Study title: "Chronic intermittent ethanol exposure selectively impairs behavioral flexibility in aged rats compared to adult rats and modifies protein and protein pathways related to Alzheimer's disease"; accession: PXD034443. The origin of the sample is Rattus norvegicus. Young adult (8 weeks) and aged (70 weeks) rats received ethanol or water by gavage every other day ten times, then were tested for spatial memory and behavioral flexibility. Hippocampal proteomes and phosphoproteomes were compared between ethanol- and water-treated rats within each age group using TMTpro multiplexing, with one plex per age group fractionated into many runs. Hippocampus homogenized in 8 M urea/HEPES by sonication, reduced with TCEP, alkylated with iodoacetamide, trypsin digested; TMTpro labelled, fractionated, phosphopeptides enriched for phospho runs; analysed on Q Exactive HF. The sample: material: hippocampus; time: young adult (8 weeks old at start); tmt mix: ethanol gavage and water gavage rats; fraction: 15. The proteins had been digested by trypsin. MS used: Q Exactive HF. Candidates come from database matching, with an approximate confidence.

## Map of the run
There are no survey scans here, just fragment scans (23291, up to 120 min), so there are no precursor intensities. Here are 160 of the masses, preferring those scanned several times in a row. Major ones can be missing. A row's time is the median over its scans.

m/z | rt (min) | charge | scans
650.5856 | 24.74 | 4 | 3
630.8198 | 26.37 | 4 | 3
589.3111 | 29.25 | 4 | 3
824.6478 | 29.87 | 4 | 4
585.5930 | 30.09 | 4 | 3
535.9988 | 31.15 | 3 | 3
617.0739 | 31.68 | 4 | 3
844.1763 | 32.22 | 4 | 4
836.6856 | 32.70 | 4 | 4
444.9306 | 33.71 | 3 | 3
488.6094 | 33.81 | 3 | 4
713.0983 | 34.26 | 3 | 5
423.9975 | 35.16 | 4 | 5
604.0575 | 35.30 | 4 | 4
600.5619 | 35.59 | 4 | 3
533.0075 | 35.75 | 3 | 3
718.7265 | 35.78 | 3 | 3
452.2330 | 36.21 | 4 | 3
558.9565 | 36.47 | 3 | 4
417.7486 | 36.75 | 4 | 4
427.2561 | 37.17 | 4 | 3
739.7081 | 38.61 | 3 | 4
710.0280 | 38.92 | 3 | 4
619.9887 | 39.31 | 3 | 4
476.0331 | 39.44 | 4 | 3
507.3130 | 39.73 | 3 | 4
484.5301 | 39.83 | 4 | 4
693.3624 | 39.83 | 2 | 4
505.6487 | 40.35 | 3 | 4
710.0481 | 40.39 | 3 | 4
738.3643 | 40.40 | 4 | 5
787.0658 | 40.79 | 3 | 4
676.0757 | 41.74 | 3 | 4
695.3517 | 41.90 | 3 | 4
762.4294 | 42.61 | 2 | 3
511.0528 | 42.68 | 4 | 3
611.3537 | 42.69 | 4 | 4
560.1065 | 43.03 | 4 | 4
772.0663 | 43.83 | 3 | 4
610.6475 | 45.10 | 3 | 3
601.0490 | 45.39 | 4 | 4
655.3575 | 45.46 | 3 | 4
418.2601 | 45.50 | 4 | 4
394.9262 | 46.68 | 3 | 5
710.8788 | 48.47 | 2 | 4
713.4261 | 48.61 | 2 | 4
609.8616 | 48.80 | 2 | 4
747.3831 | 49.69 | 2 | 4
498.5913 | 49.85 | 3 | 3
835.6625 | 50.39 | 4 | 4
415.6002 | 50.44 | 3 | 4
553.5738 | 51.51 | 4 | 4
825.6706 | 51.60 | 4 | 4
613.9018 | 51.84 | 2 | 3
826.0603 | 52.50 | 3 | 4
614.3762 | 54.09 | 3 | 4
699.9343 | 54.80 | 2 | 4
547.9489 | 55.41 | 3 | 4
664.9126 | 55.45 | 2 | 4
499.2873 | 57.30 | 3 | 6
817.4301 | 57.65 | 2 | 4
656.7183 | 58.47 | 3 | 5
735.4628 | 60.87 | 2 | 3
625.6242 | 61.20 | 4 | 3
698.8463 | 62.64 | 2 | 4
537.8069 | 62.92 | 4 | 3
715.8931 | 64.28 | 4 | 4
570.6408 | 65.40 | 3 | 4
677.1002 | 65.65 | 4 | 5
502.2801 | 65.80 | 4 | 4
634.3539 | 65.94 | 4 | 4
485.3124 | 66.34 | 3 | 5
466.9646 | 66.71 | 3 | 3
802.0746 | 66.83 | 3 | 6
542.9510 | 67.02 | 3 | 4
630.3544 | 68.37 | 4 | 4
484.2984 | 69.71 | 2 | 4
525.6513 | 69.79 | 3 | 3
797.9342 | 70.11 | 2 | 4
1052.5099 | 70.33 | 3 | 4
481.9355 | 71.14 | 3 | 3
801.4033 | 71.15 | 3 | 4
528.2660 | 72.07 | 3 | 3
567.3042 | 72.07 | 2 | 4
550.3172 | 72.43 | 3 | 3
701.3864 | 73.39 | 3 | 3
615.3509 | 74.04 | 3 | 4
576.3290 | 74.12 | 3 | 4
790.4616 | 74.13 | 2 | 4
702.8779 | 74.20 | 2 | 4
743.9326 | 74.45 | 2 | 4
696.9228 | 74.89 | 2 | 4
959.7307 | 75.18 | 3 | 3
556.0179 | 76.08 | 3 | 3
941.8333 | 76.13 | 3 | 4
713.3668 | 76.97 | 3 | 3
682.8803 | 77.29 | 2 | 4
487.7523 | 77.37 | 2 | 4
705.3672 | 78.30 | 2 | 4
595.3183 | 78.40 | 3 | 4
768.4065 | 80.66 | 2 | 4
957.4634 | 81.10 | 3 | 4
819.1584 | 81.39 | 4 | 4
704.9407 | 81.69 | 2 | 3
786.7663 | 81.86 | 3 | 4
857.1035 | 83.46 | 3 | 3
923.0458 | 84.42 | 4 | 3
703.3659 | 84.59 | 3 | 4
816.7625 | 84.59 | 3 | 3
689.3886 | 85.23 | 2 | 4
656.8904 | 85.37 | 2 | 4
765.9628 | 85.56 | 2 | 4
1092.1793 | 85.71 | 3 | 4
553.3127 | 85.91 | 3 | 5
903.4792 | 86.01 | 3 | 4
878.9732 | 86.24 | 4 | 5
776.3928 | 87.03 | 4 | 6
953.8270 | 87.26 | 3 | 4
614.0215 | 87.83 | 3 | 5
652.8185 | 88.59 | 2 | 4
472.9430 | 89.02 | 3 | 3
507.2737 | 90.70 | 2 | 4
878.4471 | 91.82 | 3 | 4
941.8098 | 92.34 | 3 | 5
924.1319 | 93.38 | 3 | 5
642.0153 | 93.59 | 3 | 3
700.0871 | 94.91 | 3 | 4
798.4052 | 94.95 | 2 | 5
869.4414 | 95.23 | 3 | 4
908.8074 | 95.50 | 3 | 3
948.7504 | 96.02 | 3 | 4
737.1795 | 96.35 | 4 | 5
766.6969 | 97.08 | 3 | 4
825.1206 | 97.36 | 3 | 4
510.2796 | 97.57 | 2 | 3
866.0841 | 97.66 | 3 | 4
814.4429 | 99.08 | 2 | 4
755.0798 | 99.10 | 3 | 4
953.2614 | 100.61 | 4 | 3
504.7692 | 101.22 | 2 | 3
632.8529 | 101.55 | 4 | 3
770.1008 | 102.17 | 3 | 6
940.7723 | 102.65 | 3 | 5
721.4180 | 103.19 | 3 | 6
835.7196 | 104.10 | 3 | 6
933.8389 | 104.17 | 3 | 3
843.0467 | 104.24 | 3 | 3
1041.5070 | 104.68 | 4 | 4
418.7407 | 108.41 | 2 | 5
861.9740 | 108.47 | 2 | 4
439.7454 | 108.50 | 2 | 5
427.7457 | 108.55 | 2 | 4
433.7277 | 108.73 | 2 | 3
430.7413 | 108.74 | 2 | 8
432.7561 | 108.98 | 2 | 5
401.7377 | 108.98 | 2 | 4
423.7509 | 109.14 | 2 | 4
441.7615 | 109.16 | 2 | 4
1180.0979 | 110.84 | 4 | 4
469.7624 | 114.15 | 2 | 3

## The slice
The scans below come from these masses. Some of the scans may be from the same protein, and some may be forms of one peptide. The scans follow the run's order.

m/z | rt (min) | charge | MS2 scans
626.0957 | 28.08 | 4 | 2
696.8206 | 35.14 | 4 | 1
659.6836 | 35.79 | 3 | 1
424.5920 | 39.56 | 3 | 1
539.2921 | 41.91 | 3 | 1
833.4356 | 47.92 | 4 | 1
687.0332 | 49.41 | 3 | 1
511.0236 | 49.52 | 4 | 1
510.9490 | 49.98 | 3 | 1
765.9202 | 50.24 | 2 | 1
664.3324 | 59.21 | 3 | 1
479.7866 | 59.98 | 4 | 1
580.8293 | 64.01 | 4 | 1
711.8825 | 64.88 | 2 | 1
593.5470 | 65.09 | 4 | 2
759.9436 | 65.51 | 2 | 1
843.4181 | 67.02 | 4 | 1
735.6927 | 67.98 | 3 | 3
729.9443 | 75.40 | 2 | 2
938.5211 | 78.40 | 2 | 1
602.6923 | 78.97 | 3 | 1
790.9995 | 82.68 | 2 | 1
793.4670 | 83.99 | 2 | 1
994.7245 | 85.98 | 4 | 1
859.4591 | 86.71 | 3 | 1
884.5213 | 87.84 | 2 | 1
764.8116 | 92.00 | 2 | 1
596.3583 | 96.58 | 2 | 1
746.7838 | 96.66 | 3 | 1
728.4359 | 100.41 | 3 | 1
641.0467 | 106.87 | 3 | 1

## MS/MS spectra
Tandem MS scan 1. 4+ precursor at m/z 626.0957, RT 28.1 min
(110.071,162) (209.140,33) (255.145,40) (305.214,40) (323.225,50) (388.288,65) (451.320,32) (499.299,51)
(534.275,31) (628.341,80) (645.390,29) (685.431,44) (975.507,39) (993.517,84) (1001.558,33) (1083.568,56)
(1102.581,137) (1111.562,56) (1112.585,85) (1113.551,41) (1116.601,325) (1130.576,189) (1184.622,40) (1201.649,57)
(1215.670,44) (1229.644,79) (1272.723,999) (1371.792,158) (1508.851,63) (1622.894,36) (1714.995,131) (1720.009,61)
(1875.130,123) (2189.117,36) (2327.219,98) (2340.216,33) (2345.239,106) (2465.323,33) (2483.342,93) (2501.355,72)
Ranking:
  ETDK(tmtpro)TNHVPK(tmtpro)DEAGVPR, fairly high
Protein: Liprin-alpha-3 (Ppfia3, Q91Z79)
Peak assignments: imm. H (110.071), y2-17 (255.145), tag ion (305.214), y5 (499.299), y6 (628.341), internal PK(tmtpro)D (645.390), b6-18 (975.507), b6 (993.517), a7 (1102.581), b7-17 (1113.551), b7 (1130.576), a8 (1201.649), b8 (1229.644), y9 (1272.723), y10 (1371.792), y11 (1508.851), y12 (1622.894), p (2501.355)

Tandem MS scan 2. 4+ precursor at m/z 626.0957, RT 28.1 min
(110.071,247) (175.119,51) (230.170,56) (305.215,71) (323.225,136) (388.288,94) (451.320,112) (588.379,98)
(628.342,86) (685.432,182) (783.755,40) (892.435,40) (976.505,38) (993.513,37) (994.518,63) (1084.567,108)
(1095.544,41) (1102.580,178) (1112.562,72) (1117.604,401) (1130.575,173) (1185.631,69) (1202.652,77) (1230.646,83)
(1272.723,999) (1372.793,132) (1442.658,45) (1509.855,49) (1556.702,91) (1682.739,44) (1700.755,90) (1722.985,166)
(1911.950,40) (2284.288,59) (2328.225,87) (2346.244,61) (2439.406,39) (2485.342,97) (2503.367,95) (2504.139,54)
The same precursor as scan 1 and at about the same time. Shared peaks include that scan's b6, b7, y6 and y9.
Ranking:
  ETDK(tmtpro)TNHVPK(tmtpro)DEAGVPR, medium
Protein: Liprin-alpha-3 (Ppfia3, Q91Z79), if the peptide is right
Peak assignments: imm. H (110.071), y1 (175.119), tag ion (305.215), y6 (628.342), b6 (993.513), a7 (1102.580), b7-18 (1112.562), b7 (1130.575), y9 (1272.723)

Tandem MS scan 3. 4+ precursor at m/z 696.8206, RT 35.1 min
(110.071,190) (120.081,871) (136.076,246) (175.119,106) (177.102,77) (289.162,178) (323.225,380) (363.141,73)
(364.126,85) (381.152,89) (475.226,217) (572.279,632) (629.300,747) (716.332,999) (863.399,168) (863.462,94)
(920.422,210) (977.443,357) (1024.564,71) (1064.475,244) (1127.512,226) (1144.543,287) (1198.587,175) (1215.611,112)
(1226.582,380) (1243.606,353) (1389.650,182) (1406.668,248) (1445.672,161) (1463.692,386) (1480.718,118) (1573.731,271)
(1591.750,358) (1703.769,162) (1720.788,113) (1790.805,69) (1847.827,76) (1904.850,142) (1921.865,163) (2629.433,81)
Ranking:
  (tmtpro)-QDHPSSMGVYGQESGGFSGPGENR, high
Protein: EWS RNA-binding protein 1 (Ewsr1, A0A140UHY3)
Peak assignments: imm. H (110.071), imm. F (120.081), imm. Y (136.076), y1 (175.119), y2 (289.162), y4 (475.226), y5 (572.279), y6 (629.300), y7 (716.332), y8 (863.399), y9 (920.422), y10 (977.443), y11 (1064.475), b8-17 (1127.512), b8 (1144.543), a9 (1215.611), b9-17 (1226.582), b9 (1243.606), b10-17 (1389.650), b10 (1406.668), b11-18 (1445.672), b11 (1463.692), b12-18 (1573.731), b12 (1591.750), b13-17 (1703.769), b13 (1720.788), b14-17 (1790.805), b15-17 (1847.827), b16-17 (1904.850), b16 (1921.865)

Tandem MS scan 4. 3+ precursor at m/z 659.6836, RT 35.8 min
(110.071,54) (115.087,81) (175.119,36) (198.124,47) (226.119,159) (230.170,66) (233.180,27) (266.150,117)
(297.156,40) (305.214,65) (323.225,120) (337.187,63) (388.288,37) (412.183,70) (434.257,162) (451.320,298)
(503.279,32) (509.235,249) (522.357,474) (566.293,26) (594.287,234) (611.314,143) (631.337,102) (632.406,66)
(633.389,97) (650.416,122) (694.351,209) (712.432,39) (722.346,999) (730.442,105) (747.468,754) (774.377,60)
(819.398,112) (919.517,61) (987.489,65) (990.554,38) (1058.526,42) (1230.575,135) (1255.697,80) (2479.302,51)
Ranking:
  (tmtpro)-EC(cam)QPPAAGDPQAK(tmtpro), high
Protein: TBC1 domain family member 9B (Tbc1d9b, F1LRL4)
Peak assignments: internal QP-28 (198.124), internal QP (226.119), internal PPA (266.150), internal PQA (297.156), tag ion (305.214), internal PPAA (337.187), internal DPQA (412.183), b1 (434.257), y1 (451.320), internal PPAAGD (509.235), y2 (522.357), a2 (566.293), b2 (594.287), y3-18 (632.406), y3-17 (633.389), y3 (650.416), a3 (694.351), b3 (722.346), y4-17 (730.442), y4 (747.468), b4 (819.398), y6 (919.517), b6 (987.489), y7 (990.554), b7 (1058.526), b9 (1230.575), y10 (1255.697)

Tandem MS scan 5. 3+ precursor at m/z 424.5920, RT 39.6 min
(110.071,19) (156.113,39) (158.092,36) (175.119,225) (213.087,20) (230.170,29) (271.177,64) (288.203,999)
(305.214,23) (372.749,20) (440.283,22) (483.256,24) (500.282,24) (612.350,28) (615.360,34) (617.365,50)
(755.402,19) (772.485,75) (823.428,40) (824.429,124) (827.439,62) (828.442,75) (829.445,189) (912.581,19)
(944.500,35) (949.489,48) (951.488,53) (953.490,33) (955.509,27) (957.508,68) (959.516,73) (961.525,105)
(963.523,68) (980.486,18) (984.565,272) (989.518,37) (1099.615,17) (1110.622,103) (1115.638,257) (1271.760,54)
Ranking: none found

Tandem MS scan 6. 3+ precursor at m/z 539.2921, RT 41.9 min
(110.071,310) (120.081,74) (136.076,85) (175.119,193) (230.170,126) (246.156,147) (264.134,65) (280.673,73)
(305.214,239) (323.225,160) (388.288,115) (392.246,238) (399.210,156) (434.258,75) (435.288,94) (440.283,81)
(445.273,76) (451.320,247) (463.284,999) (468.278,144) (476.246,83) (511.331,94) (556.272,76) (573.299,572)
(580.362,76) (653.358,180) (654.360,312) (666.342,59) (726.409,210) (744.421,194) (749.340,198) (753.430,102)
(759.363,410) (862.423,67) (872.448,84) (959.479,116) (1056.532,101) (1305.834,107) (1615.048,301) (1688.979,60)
Ranking:
  (tmtpro)-SAPPSLGEPTEAR, high
Protein: Kalirin (Kalrn, P97924)
Peak assignments: y1 (175.119), y2 (246.156), tag ion (305.214), b1 (392.246), a2 (435.288), b2-18 (445.273), b2 (463.284), y4 (476.246), y5-17 (556.272), y5 (573.299), b5-18 (726.409), b5 (744.421), y7 (759.363), y8 (872.448), y9 (959.479), y10 (1056.532)

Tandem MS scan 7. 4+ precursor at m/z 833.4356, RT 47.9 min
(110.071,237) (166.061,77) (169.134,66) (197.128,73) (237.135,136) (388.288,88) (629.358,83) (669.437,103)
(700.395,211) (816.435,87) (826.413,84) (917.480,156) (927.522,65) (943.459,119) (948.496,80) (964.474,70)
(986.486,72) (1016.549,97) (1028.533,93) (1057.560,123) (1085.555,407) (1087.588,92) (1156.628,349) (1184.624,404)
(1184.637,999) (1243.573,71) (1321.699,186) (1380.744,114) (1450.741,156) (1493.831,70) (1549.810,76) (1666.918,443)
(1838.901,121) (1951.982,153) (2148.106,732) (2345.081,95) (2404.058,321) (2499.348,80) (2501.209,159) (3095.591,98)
Ranking:
  VHK(tmtpro)EDDGVPVIC(cam)QVEHPAVTGNLQTQR, high
Protein: Cell adhesion molecule 1 (Cadm1, Q6AYP5)
Peak assignments: imm. H (110.071), internal VP-28 (169.134), internal VP (197.128), b2 (237.135), b3 (669.437), y7 (816.435), y8 (917.480), y9 (1016.549), b6 (1028.533), a7 (1057.560), b7 (1085.555), y10 (1087.588), a8 (1156.628), b8 (1184.624), y11 (1184.637), y12 (1321.699), b10 (1380.744), y13 (1450.741), b11 (1493.831), y14 (1549.810)

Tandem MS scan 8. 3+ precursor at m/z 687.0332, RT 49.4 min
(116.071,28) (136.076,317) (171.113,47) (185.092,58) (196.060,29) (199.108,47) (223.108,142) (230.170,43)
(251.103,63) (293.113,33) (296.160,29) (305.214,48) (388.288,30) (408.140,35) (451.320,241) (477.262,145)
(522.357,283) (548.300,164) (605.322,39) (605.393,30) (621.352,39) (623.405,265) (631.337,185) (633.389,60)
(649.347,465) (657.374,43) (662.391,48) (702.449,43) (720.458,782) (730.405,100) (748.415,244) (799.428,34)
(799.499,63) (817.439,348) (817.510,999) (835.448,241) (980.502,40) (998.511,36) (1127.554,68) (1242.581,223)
Ranking:
  (tmtpro)-GDATVSYEDPPTAK(tmtpro), high
Protein: EWS RNA-binding protein 1 (Ewsr1, A0A140UHY3)
Peak assignments: imm. Y (136.076), internal PT-28 (171.113), internal PT (199.108), internal SY-28 (223.108), internal SY (251.103), internal YE (293.113), internal PPT (296.160), tag ion (305.214), internal YED (408.140), y1 (451.320), b2 (477.262), y2 (522.357), b3 (548.300), y3-18 (605.393), a4 (621.352), y3 (623.405), b4-18 (631.337), b4 (649.347), y4-18 (702.449), y4 (720.458), b5-18 (730.405), b5 (748.415), y5-18 (799.499), b6-18 (817.439), y5 (817.510), b6 (835.448), b7-18 (980.502), b7 (998.511), b8 (1127.554), b9 (1242.581)

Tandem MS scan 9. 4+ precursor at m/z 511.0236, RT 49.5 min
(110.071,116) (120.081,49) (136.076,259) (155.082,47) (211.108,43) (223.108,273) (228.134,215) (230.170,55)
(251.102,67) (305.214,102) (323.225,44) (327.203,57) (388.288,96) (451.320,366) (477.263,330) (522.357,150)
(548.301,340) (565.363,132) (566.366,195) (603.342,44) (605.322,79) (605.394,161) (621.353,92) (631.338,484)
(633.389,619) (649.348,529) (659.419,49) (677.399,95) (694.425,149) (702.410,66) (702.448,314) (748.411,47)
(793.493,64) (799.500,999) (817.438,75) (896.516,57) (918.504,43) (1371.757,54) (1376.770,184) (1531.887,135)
Compared with scan 8, the neutral mass is about 18.01 Da lighter. Shared peaks include scan 8's b2, b3, b4, b5, y1 and y2. Moved by the same mass: scan 8's y3 to 605.394, y4 to 702.448, y5 to 799.500.
Ranking:
  (tmtpro)-GDATVSYEDPPT(-h2o)AK(tmtpro), fairly high
Protein: EWS RNA-binding protein 1 (Ewsr1, A0A140UHY3)
Peak assignments: imm. Y (136.076), internal T(-h2o)A (155.082), internal SY-28 (223.108), internal SY (251.102), tag ion (305.214), y1 (451.320), b2 (477.263), y2 (522.357), b3 (548.301), y3 (605.394), a4 (621.353), b4-18 (631.338), b4 (649.348), y4 (702.448), b5 (748.411), y5 (799.500), b6-18 (817.438), y6-18 (896.516)

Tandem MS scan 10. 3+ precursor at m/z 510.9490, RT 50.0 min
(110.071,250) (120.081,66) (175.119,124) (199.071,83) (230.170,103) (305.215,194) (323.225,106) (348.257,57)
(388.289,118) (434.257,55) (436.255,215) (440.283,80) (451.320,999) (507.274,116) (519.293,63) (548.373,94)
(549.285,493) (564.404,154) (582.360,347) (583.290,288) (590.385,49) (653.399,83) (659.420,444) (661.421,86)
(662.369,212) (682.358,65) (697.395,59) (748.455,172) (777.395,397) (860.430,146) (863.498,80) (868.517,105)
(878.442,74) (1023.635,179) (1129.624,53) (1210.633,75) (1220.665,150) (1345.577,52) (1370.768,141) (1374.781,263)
Ranking:
  (tmtpro)-EDIDTAMK(tmtpro), high
Protein: Hydroxyacyl-coenzyme A dehydrogenase, mitochondrial (Hadh, Q9WVK7)
Peak assignments: tag ion (305.215), b1 (434.257), y1 (451.320), b2 (549.285), y2 (582.360), y3 (653.399), b3 (662.369), b4 (777.395), b5-18 (860.430), b5 (878.442)

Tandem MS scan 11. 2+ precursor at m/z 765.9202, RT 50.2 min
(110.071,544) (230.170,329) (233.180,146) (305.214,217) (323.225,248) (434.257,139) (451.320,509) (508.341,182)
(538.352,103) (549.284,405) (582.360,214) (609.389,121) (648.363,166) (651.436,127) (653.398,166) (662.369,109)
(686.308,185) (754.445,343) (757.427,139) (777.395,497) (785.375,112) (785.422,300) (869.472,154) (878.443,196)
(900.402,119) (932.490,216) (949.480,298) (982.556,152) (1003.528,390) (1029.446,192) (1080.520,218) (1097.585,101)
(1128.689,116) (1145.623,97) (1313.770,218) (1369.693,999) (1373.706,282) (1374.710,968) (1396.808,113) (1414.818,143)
Same neutral mass as scan 10, in a different charge state and at about the same time. Shared peaks include that scan's b1, b2, b3, b4, b5, y1, y2 and y3.
Ranking:
  (tmtpro)-EDIDTAMK(tmtpro), high
Protein: Hydroxyacyl-coenzyme A dehydrogenase, mitochondrial (Hadh, Q9WVK7)
Peak assignments: tag ion (305.214), b1 (434.257), y1 (451.320), b2 (549.284), y2 (582.360), y3 (653.398), b3 (662.369), y4 (754.445), b4 (777.395), y5 (869.472), b5 (878.443), b6 (949.480), y6 (982.556), b7 (1080.520), y7 (1097.585)

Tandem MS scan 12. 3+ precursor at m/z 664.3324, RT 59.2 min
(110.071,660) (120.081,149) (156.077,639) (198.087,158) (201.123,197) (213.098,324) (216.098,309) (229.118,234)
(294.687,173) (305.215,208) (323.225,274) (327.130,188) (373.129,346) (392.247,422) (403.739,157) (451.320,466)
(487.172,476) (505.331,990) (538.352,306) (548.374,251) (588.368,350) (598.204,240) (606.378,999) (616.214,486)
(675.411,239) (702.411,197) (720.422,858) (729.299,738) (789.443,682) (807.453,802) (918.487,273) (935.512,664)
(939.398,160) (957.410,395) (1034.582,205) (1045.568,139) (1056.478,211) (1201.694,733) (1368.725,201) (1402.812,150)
Ranking:
  (tmtpro)-SITNSQVEVLENC(cam)GH, high
Protein: Monoacylglycerol lipase ABHD6 (Abhd6, Q5XI64)
Peak assignments: imm. H (110.071), y1 (156.077), internal TN-18 (198.087), internal VE-28 (201.123), y2 (213.098), internal TN (216.098), internal VE (229.118), tag ion (305.215), y3 (373.129), b1 (392.247), y4 (487.172), b2 (505.331), b3-18 (588.368), y5-18 (598.204), b3 (606.378), y5 (616.214), b4-18 (702.411), b4 (720.422), y6 (729.299), b5-18 (789.443), b5 (807.453), b6-17 (918.487), b6 (935.512), y8-18 (939.398), y8 (957.410), b7 (1034.582), y9 (1056.478)

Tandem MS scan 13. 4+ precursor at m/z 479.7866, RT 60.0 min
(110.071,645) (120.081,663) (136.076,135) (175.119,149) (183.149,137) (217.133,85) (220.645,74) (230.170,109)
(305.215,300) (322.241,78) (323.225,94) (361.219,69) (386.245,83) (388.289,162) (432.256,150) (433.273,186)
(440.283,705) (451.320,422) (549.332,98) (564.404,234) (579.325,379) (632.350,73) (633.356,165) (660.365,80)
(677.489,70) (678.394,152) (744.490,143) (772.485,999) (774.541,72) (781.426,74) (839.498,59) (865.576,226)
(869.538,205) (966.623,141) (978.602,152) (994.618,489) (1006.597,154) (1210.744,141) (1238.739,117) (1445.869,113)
Ranking:
  (tmtpro)-QK(tmtpro)EPFVFASVR, high
Protein: Neurochondrin (Ncdn, O35095)
Peak assignments: imm. F (120.081), y1 (175.119), tag ion (305.215), y3 (361.219), y4 (432.256), b1 (433.273), y5 (579.325), y6 (678.394), b2 (865.576), a3 (966.623), b3 (994.618), a5 (1210.744), b5 (1238.739)

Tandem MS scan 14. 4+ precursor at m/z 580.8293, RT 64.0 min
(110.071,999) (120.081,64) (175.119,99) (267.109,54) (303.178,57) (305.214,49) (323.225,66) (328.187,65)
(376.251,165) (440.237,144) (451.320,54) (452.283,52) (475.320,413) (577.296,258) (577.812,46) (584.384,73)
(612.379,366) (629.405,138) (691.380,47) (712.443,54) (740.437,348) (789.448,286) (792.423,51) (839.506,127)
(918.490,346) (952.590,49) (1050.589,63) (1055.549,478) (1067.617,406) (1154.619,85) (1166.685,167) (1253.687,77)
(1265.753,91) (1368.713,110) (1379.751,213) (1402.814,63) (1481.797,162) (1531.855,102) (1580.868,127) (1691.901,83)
Ranking:
  (tmtpro)-AVHQVLDVVHEVLHHQR, high
Protein: Kalirin (Kalrn, P97924)
Peak assignments: imm. H (110.071), y1 (175.119), internal HE (267.109), y2 (303.178), tag ion (305.214), internal VLD (328.187), b1 (376.251), y3 (440.237), b2 (475.320), y4 (577.296), y9(2+) (577.812), a3 (584.384), b3 (612.379), a4 (712.443), b4 (740.437), y6 (789.448), b5 (839.506), y7 (918.490), b6 (952.590), b7-17 (1050.589), y8 (1055.549), b7 (1067.617), y9 (1154.619), b8 (1166.685), y10 (1253.687), b9 (1265.753), y11 (1368.713), b10 (1402.814), y12 (1481.797), b11 (1531.855), y13 (1580.868), y14-17 (1691.901)

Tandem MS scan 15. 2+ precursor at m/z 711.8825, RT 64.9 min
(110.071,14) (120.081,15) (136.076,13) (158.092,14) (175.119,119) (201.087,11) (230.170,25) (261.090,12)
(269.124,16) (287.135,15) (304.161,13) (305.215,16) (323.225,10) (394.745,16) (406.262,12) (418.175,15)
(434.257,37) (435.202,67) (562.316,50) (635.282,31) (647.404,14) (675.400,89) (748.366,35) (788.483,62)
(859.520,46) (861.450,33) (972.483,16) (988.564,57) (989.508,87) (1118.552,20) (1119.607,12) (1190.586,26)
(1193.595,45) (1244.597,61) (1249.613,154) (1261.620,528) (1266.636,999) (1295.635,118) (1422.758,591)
Ranking:
  (tmtpro)-EQLLAEMER, high
Protein: Liprin-alpha-3 (Ppfia3, Q91Z79)
Peak assignments: y1-17 (158.092), y1 (175.119), y2-17 (287.135), y2 (304.161), tag ion (305.215), a1 (406.262), y3-17 (418.175), b1 (434.257), y3 (435.202), b2 (562.316), y5 (635.282), a3 (647.404), b3 (675.400), y6 (748.366), b4 (788.483), b5 (859.520), y7 (861.450), y8-17 (972.483), b6 (988.564), y8 (989.508), b7 (1119.607), p (1422.758)

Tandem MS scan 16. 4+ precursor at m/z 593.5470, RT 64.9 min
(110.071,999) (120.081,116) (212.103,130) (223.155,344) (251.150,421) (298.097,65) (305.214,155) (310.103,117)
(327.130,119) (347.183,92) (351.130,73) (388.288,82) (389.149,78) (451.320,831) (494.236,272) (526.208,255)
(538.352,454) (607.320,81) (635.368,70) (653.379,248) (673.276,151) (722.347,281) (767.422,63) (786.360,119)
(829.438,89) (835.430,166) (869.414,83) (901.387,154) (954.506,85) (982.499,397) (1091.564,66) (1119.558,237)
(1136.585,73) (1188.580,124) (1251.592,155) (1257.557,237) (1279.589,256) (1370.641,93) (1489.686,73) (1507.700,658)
Ranking:
  HLNEIDLFHC(cam)IDPNDSK(tmtpro), high
Protein: Prostaglandin E synthase 3 (Ptges3, P83868)
Peak assignments: imm. H (110.071), imm. F (120.081), internal PN (212.103), a2 (223.155), b2 (251.150), internal HC(cam) (298.097), tag ion (305.214), internal DPN (327.130), b3-18 (347.183), internal C(cam)ID (389.149), y1 (451.320), b4 (494.236), internal HC(cam)ID (526.208), y2 (538.352), b5 (607.320), y3-18 (635.368), y3 (653.379), b6 (722.347), y4 (767.422), b7 (835.430), a8 (954.506), b8 (982.499), a9 (1091.564), b9 (1119.558), a10 (1251.592), b10 (1279.589), b12-18 (1489.686), b12 (1507.700)

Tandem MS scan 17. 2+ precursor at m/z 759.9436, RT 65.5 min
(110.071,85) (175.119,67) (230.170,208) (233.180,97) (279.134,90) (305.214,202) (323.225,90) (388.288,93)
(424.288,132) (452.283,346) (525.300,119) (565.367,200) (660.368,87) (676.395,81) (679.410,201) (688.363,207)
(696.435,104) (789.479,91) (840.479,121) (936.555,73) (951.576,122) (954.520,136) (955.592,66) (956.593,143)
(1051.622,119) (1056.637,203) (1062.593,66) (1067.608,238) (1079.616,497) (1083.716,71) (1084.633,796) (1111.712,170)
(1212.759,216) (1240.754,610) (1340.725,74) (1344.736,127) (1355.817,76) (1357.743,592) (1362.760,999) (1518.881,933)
Ranking:
  (tmtpro)-FLNK(tmtpro)EPY, high
Protein: Carboxypeptidase (Ctsa, A6JXC2)
Peak assignments: y2 (279.134), tag ion (305.214), a1 (424.288), b1 (452.283), y6-18(2+) (525.300), b2 (565.367), internal NK(tmtpro)E (676.395), b3 (679.410), internal LNK(tmtpro)E (789.479), y4 (840.479), y5 (954.520), y6 (1067.608), a4 (1083.716), b4 (1111.712), a5 (1212.759), b5 (1240.754), p (1518.881)

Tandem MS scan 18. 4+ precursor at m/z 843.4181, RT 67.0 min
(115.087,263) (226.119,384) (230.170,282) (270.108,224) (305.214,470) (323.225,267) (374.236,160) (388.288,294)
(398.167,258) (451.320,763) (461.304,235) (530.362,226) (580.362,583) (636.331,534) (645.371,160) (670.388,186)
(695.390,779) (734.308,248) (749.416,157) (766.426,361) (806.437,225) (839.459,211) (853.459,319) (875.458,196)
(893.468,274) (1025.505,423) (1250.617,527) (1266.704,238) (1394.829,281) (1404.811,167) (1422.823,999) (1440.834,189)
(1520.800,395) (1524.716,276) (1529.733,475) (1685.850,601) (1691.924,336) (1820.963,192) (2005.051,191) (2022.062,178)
Ranking:
  (tmtpro)-S(ph)FDLGSPK(tmtpro)PGDETTPQGDSADEK(tmtpro), high
Protein: Kalirin (Kalrn, P97924)
Peak assignments: internal PQ (226.119), internal PGD (270.108), tag ion (305.214), internal PQGD (398.167), y1 (451.320), internal PK(tmtpro) (530.362), y2 (580.362), b3-98 (636.331), y3 (695.390), b3 (734.308), b4-98 (749.416), y4 (766.426), b5-98 (806.437), y5 (853.459), b6-98 (893.468), y7 (1025.505), y9 (1250.617), b8-98 (1422.823), b8 (1520.800), b11-98 (1691.924), b12-98 (1820.963)

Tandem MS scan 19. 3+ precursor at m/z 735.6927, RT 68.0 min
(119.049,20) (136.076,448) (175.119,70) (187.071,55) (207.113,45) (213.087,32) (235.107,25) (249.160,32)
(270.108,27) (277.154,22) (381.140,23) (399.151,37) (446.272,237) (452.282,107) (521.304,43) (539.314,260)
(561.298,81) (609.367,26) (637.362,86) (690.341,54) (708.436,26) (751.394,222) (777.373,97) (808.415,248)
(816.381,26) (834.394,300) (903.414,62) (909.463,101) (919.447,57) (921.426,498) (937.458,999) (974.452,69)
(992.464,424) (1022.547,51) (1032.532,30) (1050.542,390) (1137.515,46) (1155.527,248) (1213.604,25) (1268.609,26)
Ranking:
  (tmtpro)-FSPDGELYASGSEDGTLR, high
Protein: Serine-threonine kinase receptor-associated protein (Strap, Q5XIG8)
Peak assignments: imm. Y (136.076), y1 (175.119), internal GE (187.071), internal YA-28 (207.113), internal PD (213.087), internal YA (235.107), internal LY-28 (249.160), internal PDG (270.108), internal LY (277.154), internal PDGE (399.151), y4 (446.272), b1 (452.282), b2-18 (521.304), b2 (539.314), y5 (561.298), y6 (690.341), b4 (751.394), y7 (777.373), b5 (808.415), y8-18 (816.381), y8 (834.394), y9-18 (903.414), a6 (909.463), b6-18 (919.447), y9 (921.426), b6 (937.458), y10-18 (974.452), y10 (992.464), a7 (1022.547), b7-18 (1032.532), b7 (1050.542), y11-18 (1137.515), y11 (1155.527), b8 (1213.604), y12 (1268.609)

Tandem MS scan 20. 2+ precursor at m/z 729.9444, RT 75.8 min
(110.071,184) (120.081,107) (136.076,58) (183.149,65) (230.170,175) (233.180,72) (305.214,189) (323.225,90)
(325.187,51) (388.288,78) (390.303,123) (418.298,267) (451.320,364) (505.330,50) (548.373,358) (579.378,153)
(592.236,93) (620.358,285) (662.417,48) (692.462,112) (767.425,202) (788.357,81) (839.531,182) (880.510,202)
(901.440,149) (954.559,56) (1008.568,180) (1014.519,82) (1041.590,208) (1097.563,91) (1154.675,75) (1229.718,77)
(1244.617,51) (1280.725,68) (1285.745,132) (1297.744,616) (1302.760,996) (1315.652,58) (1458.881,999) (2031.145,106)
Ranking:
  (tmtpro)-ISDFLQK(tmtpro), high
Protein: TBC1 domain family member 9B (Tbc1d9b, F1LRL4)
Peak assignments: imm. F (120.081), tag ion (305.214), a1 (390.303), b1 (418.298), y1 (451.320), b2 (505.330), y2 (579.378), b3 (620.358), y3 (692.462), b4 (767.425), y4 (839.531), b5 (880.510), y5 (954.559), b6 (1008.568), y6 (1041.590), p (1458.881)

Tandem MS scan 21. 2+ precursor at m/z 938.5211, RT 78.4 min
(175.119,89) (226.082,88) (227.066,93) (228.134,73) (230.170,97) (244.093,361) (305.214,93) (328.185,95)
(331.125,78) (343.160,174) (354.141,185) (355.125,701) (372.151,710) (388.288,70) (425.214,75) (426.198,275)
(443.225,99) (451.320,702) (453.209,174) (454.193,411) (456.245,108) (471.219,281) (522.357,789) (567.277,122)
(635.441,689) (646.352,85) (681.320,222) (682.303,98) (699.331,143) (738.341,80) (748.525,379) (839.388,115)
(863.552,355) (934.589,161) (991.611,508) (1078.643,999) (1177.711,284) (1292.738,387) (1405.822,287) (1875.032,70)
Ranking:
  QDQVLDVSGADILAK(tmtpro), high
Protein: Monoacylglycerol lipase ABHD6 (Abhd6, Q5XI64)
Peak assignments: b2-18 (226.082), b2-17 (227.066), internal QV (228.134), b2 (244.093), tag ion (305.214), internal VLD (328.185), internal SGAD (331.125), internal DQV (343.160), b3-18 (354.141), b3-17 (355.125), b3 (372.151), a4 (443.225), y1 (451.320), b4-18 (453.209), b4-17 (454.193), internal DQVL (456.245), b4 (471.219), y2 (522.357), b5-17 (567.277), y3 (635.441), b6-18 (681.320), b6-17 (682.303), b6 (699.331), y4 (748.525), y5 (863.552), y6 (934.589), y7 (991.611), y8 (1078.643), y9 (1177.711), y10 (1292.738), y11 (1405.822)

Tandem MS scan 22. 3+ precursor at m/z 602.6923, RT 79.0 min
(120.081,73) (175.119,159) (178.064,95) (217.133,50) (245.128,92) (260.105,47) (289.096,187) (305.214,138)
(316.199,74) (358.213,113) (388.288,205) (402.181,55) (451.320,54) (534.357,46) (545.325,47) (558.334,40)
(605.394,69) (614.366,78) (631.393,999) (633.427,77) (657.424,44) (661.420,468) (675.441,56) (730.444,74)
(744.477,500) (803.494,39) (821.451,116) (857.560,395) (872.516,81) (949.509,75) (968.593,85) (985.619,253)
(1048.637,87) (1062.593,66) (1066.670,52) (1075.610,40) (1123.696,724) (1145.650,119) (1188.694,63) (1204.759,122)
Ranking:
  K(tmtpro)EVC(cam)QLLPFLVR, low
  (tmtpro)-KEVC(cam)QLLPFLVR, very low
The fragments leave the site open.
Protein: Neurochondrin (Ncdn, O35095)
Peak assignments (top candidate): imm. F (120.081), y1 (175.119), internal PF-28 (217.133), internal PF (245.128), internal VC(cam) (260.105), internal C(cam)Q (289.096), tag ion (305.214), y5(2+) (316.199), internal LPF (358.213), internal C(cam)QL (402.181), a2 (534.357), b2-17 (545.325), y5-17 (614.366), y5 (631.393), a3 (633.427), b3 (661.420), y6 (744.477), b4 (821.451), y7 (857.560), b5 (949.509), y8-17 (968.593), y8 (985.619), b6 (1062.593), y9 (1145.650)

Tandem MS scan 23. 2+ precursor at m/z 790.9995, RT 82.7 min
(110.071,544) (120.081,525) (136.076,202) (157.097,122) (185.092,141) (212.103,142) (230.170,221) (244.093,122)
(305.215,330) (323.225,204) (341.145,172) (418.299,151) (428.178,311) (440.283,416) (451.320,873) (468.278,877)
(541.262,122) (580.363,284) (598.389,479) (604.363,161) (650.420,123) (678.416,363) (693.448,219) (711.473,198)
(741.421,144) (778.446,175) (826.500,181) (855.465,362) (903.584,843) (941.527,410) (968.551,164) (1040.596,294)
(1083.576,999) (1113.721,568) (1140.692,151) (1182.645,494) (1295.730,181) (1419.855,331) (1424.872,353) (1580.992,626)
Ranking:
  (tmtpro)-YPLPLIEK(tmtpro), high
Protein: NADH-cytochrome b5 reductase 2 (Cyb5r2, Q6AY12)
Peak assignments: imm. Y (136.076), tag ion (305.215), a1 (440.283), y1 (451.320), b1 (468.278), y2 (580.363), a3 (650.420), b3 (678.416), y3 (693.448), y5 (903.584), y7 (1113.721), p (1580.992)

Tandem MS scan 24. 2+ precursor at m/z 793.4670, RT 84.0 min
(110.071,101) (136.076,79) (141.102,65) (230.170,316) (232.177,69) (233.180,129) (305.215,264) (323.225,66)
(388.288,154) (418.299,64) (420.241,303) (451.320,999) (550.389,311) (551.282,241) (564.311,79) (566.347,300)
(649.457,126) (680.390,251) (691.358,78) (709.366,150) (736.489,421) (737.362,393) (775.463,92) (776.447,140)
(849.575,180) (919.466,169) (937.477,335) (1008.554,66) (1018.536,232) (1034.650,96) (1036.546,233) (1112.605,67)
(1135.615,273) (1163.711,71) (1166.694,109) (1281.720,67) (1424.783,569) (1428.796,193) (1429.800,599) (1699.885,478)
Ranking:
  (tmtpro)-DMWLSVVK(tmtpro), high
Protein: Monoacylglycerol lipase ABHD6 (Abhd6, Q5XI64)
Peak assignments: tag ion (305.215), b1 (420.241), y1 (451.320), y2 (550.389), b2 (551.282), y3 (649.457), a3 (709.366), y4 (736.489), b3 (737.362), y5 (849.575), b5-18 (919.466), b5 (937.477), a6 (1008.554), b6-18 (1018.536), b6 (1036.546), b7 (1135.615), y7 (1166.694)

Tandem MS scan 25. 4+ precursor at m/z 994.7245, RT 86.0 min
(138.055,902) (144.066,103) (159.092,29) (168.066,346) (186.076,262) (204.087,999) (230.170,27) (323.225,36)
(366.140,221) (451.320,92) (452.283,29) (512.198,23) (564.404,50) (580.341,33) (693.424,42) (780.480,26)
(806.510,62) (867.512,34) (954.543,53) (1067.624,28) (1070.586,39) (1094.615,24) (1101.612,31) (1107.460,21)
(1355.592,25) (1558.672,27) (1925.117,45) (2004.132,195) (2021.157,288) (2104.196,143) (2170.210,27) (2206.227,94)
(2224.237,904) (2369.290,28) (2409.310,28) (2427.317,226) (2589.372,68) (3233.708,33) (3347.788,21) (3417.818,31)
Ranking:
  (tmtpro)-FQLLNFSSSELK(tmtpro) plus an N-glycan near 1955 Da; its composition is open, fairly high
Protein: Cell adhesion molecule 1 (Cadm1, Q6AYP5)
Peak assignments: oxonium HexNAc fragment (138.055), oxonium HexNAc fragment (144.066), oxonium HexNAc-2H2O (168.066), oxonium HexNAc-H2O (186.076), oxonium HexNAc (204.087), oxonium HexHexNAc (366.140), y1 (451.320), b1 (452.283), y2 (564.404), b2 (580.341), b3 (693.424), y4 (780.480), b4 (806.510), y5 (867.512), y6 (954.543), b6 (1067.624), y7 (1101.612), Y0 (2021.157), Y1 (2224.237), Y2 (2427.317), Y3 (2589.372)

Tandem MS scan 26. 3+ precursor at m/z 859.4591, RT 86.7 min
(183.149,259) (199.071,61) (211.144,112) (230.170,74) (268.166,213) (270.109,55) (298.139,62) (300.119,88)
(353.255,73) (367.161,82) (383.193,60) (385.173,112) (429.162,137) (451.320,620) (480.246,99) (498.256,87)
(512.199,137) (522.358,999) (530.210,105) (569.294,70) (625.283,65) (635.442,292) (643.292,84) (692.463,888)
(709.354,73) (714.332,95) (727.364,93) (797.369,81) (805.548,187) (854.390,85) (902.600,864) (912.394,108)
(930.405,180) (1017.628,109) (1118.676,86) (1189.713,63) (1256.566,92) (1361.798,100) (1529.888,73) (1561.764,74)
Ranking:
  ESVSLAGTPSDETLATDPLGLAK(tmtpro), fairly high
Protein: Liprin-alpha-3 (Ppfia3, Q91Z79)
Peak assignments: internal PL-28 (183.149), b2-18 (199.071), internal PL (211.144), internal PLG (268.166), b3-18 (298.139), internal PSD (300.119), internal DPLG (383.193), b4-18 (385.173), internal PSDE (429.162), y1 (451.320), b5-18 (498.256), y2 (522.358), internal PSDET (530.210), b6-18 (569.294), y3 (635.442), internal PSDETL (643.292), y4 (692.463), b8-18 (727.364), y5 (805.548), y6 (902.600), y7 (1017.628), y8 (1118.676), y9 (1189.713), b13-18 (1256.566)

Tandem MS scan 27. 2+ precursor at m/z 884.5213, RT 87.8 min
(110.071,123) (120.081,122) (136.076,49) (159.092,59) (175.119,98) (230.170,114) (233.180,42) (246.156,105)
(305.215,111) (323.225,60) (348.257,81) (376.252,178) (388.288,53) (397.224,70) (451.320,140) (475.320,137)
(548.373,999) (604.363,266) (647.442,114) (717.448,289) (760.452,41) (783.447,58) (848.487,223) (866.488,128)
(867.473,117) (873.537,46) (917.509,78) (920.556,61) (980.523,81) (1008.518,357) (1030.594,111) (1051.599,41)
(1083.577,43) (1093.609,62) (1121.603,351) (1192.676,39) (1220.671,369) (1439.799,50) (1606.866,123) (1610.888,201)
Ranking:
  (tmtpro)-AVELMC(cam)LVPK(tmtpro), high
Protein: Kalirin (Kalrn, P97924)
Peak assignments: tag ion (305.215), a1 (348.257), b1 (376.252), y1 (451.320), b2 (475.320), y2 (548.373), b3 (604.363), y3 (647.442), b4 (717.448), b5 (848.487), y5 (920.556), a6 (980.523), b6 (1008.518), y6 (1051.599), a7 (1093.609), b7 (1121.603), a8 (1192.676), b8 (1220.671)

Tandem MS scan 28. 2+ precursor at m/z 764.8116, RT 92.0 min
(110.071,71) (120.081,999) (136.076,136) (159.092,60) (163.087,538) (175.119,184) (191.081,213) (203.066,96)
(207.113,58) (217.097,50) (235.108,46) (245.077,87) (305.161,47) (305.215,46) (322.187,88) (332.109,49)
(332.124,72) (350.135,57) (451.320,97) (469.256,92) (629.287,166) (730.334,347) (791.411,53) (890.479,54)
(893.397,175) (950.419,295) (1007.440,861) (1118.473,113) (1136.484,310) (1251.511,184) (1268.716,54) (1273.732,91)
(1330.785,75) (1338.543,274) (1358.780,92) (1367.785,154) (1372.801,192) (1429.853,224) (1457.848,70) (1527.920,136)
Ranking: unknown

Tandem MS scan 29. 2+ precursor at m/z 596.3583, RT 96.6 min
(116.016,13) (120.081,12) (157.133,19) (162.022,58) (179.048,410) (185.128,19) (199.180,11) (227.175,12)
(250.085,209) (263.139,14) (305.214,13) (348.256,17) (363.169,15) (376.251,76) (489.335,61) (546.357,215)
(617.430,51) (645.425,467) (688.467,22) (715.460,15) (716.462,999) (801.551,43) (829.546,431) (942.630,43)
Ranking:
  (tmtpro)-ALGVALLAC(cam), high
Protein: Neurochondrin (Ncdn, O35095)
Peak assignments: internal AL-28 (157.133), y1 (179.048), internal AL (185.128), internal LL-28 (199.180), internal LL (227.175), y2 (250.085), tag ion (305.214), a1 (348.256), y3 (363.169), b1 (376.251), b2 (489.335), b3 (546.357), a4 (617.430), b4 (645.425), a5 (688.467), b5 (716.462), a6 (801.551), b6 (829.546), b7 (942.630)

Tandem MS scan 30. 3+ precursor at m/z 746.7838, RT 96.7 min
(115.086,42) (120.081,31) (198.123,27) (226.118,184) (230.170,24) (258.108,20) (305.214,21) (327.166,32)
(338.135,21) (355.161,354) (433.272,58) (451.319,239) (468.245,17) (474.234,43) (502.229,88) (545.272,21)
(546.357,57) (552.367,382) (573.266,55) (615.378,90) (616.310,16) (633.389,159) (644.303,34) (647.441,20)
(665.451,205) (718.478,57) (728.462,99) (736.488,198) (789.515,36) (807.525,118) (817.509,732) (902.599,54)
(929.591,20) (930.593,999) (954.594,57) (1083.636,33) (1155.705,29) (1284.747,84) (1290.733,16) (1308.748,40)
Ranking:
  (tmtpro)-QLSIALPQEFAALTK(tmtpro), high
Protein: Liprin-alpha-3 (Ppfia3, Q91Z79)
Peak assignments: imm. F (120.081), internal PQ-28 (198.123), internal PQ (226.118), internal QE (258.108), tag ion (305.214), internal PQE (355.161), b1 (433.272), y1 (451.319), internal LPQE (468.245), internal PQEF (502.229), b2 (546.357), y2 (552.367), internal PQEFA (573.266), b3-18 (615.378), b3 (633.389), internal PQEFAA (644.303), y3-18 (647.441), y3 (665.451), y4-18 (718.478), b4-18 (728.462), y4 (736.488), y5-18 (789.515), y5 (807.525), b5 (817.509), a6 (902.599), b6 (930.593), y6 (954.594), y7 (1083.636), b8 (1155.705), b9 (1284.747), y9-18 (1290.733), y9 (1308.748)

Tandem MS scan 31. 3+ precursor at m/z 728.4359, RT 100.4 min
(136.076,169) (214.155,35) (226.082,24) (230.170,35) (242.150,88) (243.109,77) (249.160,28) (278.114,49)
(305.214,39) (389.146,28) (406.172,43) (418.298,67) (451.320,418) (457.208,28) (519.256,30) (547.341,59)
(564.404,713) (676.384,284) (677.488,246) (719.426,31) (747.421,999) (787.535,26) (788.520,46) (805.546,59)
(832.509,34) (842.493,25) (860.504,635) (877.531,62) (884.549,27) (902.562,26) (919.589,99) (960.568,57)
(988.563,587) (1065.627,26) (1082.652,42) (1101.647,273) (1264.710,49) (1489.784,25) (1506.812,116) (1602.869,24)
Ranking:
  (tmtpro)-IEEALQLYNQIIK(tmtpro), high
Protein: Signal recognition particle subunit SRP72 (Srp72, A0A8I5ZUX3)
Peak assignments: imm. Y (136.076), internal LQ-28 (214.155), internal LQ (242.150), internal NQ (243.109), internal YN (278.114), tag ion (305.214), internal YNQ (406.172), b1 (418.298), y1 (451.320), internal QLYN (519.256), b2 (547.341), y2 (564.404), b3 (676.384), y3 (677.488), a4 (719.426), b4 (747.421), y4-18 (787.535), y4-17 (788.520), y4 (805.546), a5 (832.509), b5-18 (842.493), b5 (860.504), y5-17 (902.562), y5 (919.589), a6 (960.568), b6 (988.563), y6-17 (1065.627), y6 (1082.652), b7 (1101.647), b8 (1264.710), b10-17 (1489.784), b10 (1506.812), b11-17 (1602.869)

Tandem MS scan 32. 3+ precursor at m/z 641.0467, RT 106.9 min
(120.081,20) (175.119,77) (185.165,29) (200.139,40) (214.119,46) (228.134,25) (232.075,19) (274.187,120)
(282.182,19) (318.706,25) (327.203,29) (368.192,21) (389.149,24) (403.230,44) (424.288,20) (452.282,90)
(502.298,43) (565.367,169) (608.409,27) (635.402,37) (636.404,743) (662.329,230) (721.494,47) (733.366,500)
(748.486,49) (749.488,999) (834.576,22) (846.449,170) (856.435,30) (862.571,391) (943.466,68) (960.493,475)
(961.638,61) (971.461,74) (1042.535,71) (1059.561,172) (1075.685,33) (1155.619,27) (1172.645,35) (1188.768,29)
Ranking:
  (tmtpro)-FLALLVNLAC(cam)VEVR, high
Protein: Neurochondrin (Ncdn, O35095)
Peak assignments: imm. F (120.081), y1 (175.119), internal NL-28 (200.139), internal VN (214.119), internal NL (228.134), internal AC(cam) (232.075), y2 (274.187), internal LVN (327.203), internal C(cam)VE (389.149), y3 (403.230), a1 (424.288), b1 (452.282), y4 (502.298), b2 (565.367), a3 (608.409), b3 (636.404), y5 (662.329), a4 (721.494), y6 (733.366), b4 (749.488), a5 (834.576), y7 (846.449), b5 (862.571), y8-17 (943.466), y8 (960.493), b6 (961.638), y9-17 (1042.535), y9 (1059.561), b7 (1075.685), y10-17 (1155.619), y10 (1172.645), b8 (1188.768)

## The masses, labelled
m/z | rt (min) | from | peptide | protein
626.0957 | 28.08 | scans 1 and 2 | ETDK(tmtpro)TNHVPK(tmtpro)DEAGVPR | Ppfia3
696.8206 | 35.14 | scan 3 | (tmtpro)-QDHPSSMGVYGQESGGFSGPGENR | Ewsr1
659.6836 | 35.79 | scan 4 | (tmtpro)-EC(cam)QPPAAGDPQAK(tmtpro) | Tbc1d9b
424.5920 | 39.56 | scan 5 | unknown | -
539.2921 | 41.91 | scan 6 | (tmtpro)-SAPPSLGEPTEAR | Kalrn
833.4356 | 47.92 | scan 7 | VHK(tmtpro)EDDGVPVIC(cam)QVEHPAVTGNLQTQR | Cadm1
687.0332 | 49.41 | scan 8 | (tmtpro)-GDATVSYEDPPTAK(tmtpro) | Ewsr1
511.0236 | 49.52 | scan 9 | (tmtpro)-GDATVSYEDPPT(-h2o)AK(tmtpro) | Ewsr1
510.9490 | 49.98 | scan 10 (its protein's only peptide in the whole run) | (tmtpro)-EDIDTAMK(tmtpro) | Hadh (rests on one peptide)
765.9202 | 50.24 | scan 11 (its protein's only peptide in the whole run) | (tmtpro)-EDIDTAMK(tmtpro) | Hadh (rests on one peptide)
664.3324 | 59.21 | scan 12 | (tmtpro)-SITNSQVEVLENC(cam)GH | Abhd6
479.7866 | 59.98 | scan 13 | (tmtpro)-QK(tmtpro)EPFVFASVR | Ncdn
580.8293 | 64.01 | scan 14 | (tmtpro)-AVHQVLDVVHEVLHHQR | Kalrn
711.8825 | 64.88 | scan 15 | (tmtpro)-EQLLAEMER | Ppfia3
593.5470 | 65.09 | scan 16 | HLNEIDLFHC(cam)IDPNDSK(tmtpro) | Ptges3
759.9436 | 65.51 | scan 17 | (tmtpro)-FLNK(tmtpro)EPY | Ctsa
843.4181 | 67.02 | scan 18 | (tmtpro)-S(ph)FDLGSPK(tmtpro)PGDETTPQGDSADEK(tmtpro) | Kalrn
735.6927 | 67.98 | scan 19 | (tmtpro)-FSPDGELYASGSEDGTLR | Strap
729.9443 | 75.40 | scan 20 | (tmtpro)-ISDFLQK(tmtpro) | Tbc1d9b
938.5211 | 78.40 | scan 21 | QDQVLDVSGADILAK(tmtpro) | Abhd6
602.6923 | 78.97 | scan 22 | K(tmtpro)EVC(cam)QLLPFLVR (site uncertain) | Ncdn
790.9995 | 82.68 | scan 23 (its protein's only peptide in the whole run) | (tmtpro)-YPLPLIEK(tmtpro) | Cyb5r2 (rests on one peptide)
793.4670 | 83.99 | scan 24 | (tmtpro)-DMWLSVVK(tmtpro) | Abhd6
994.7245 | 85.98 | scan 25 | (tmtpro)-FQLLNFSSSELK(tmtpro) carrying about 1955 Da of N-glycan of unsettled composition | Cadm1
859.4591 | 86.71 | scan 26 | ESVSLAGTPSDETLATDPLGLAK(tmtpro) | Ppfia3
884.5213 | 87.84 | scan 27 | (tmtpro)-AVELMC(cam)LVPK(tmtpro) | Kalrn
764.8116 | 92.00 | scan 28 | unknown | -
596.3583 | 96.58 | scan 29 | (tmtpro)-ALGVALLAC(cam) | Ncdn
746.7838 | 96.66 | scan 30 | (tmtpro)-QLSIALPQEFAALTK(tmtpro) | Ppfia3
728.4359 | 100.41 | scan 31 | (tmtpro)-IEEALQLYNQIIK(tmtpro) | Srp72
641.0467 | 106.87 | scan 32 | (tmtpro)-FLALLVNLAC(cam)VEVR | Ncdn

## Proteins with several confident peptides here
- Scans 1, 15, 26 and 30: 4 peptides of Liprin-alpha-3 (Ppfia3, Q91Z79). These scans cover residues 73-87, 481-489, 686-702 and 783-805 of its 1192 residues. Scan 2 may belong here too.
- Scans 3, 8 and 9: 2 peptides of EWS RNA-binding protein 1 (Ewsr1, A0A140UHY3). These scans cover residues 275-298 and 417-430 of its 662 residues.
- Scans 4 and 20: 2 peptides of TBC1 domain family member 9B (Tbc1d9b, F1LRL4). These scans cover residues 390-396 and 1109-1121 of its 1263 residues.
- Scans 6, 14, 18 and 27: 4 peptides of Kalirin (Kalrn, P97924). These scans cover residues 485-501, 692-704, 1772-1794 and 2062-2071 of its 2959 residues.
- Scans 7 and 25: 2 peptides of Cell adhesion molecule 1 (Cadm1, Q6AYP5). These scans cover residues 100-111 and 212-238 of its 476 residues.
- Scans 12, 21 and 24: 3 peptides of Monoacylglycerol lipase ABHD6 (Abhd6, Q5XI64). These scans cover residues 85-92 and 277-306 of its 337 residues.
- Scans 13, 22, 29 and 32: 4 peptides of Neurochondrin (Ncdn, O35095). These scans cover residues 105-113, 306-319, 387-397 and 412-423 of its 729 residues.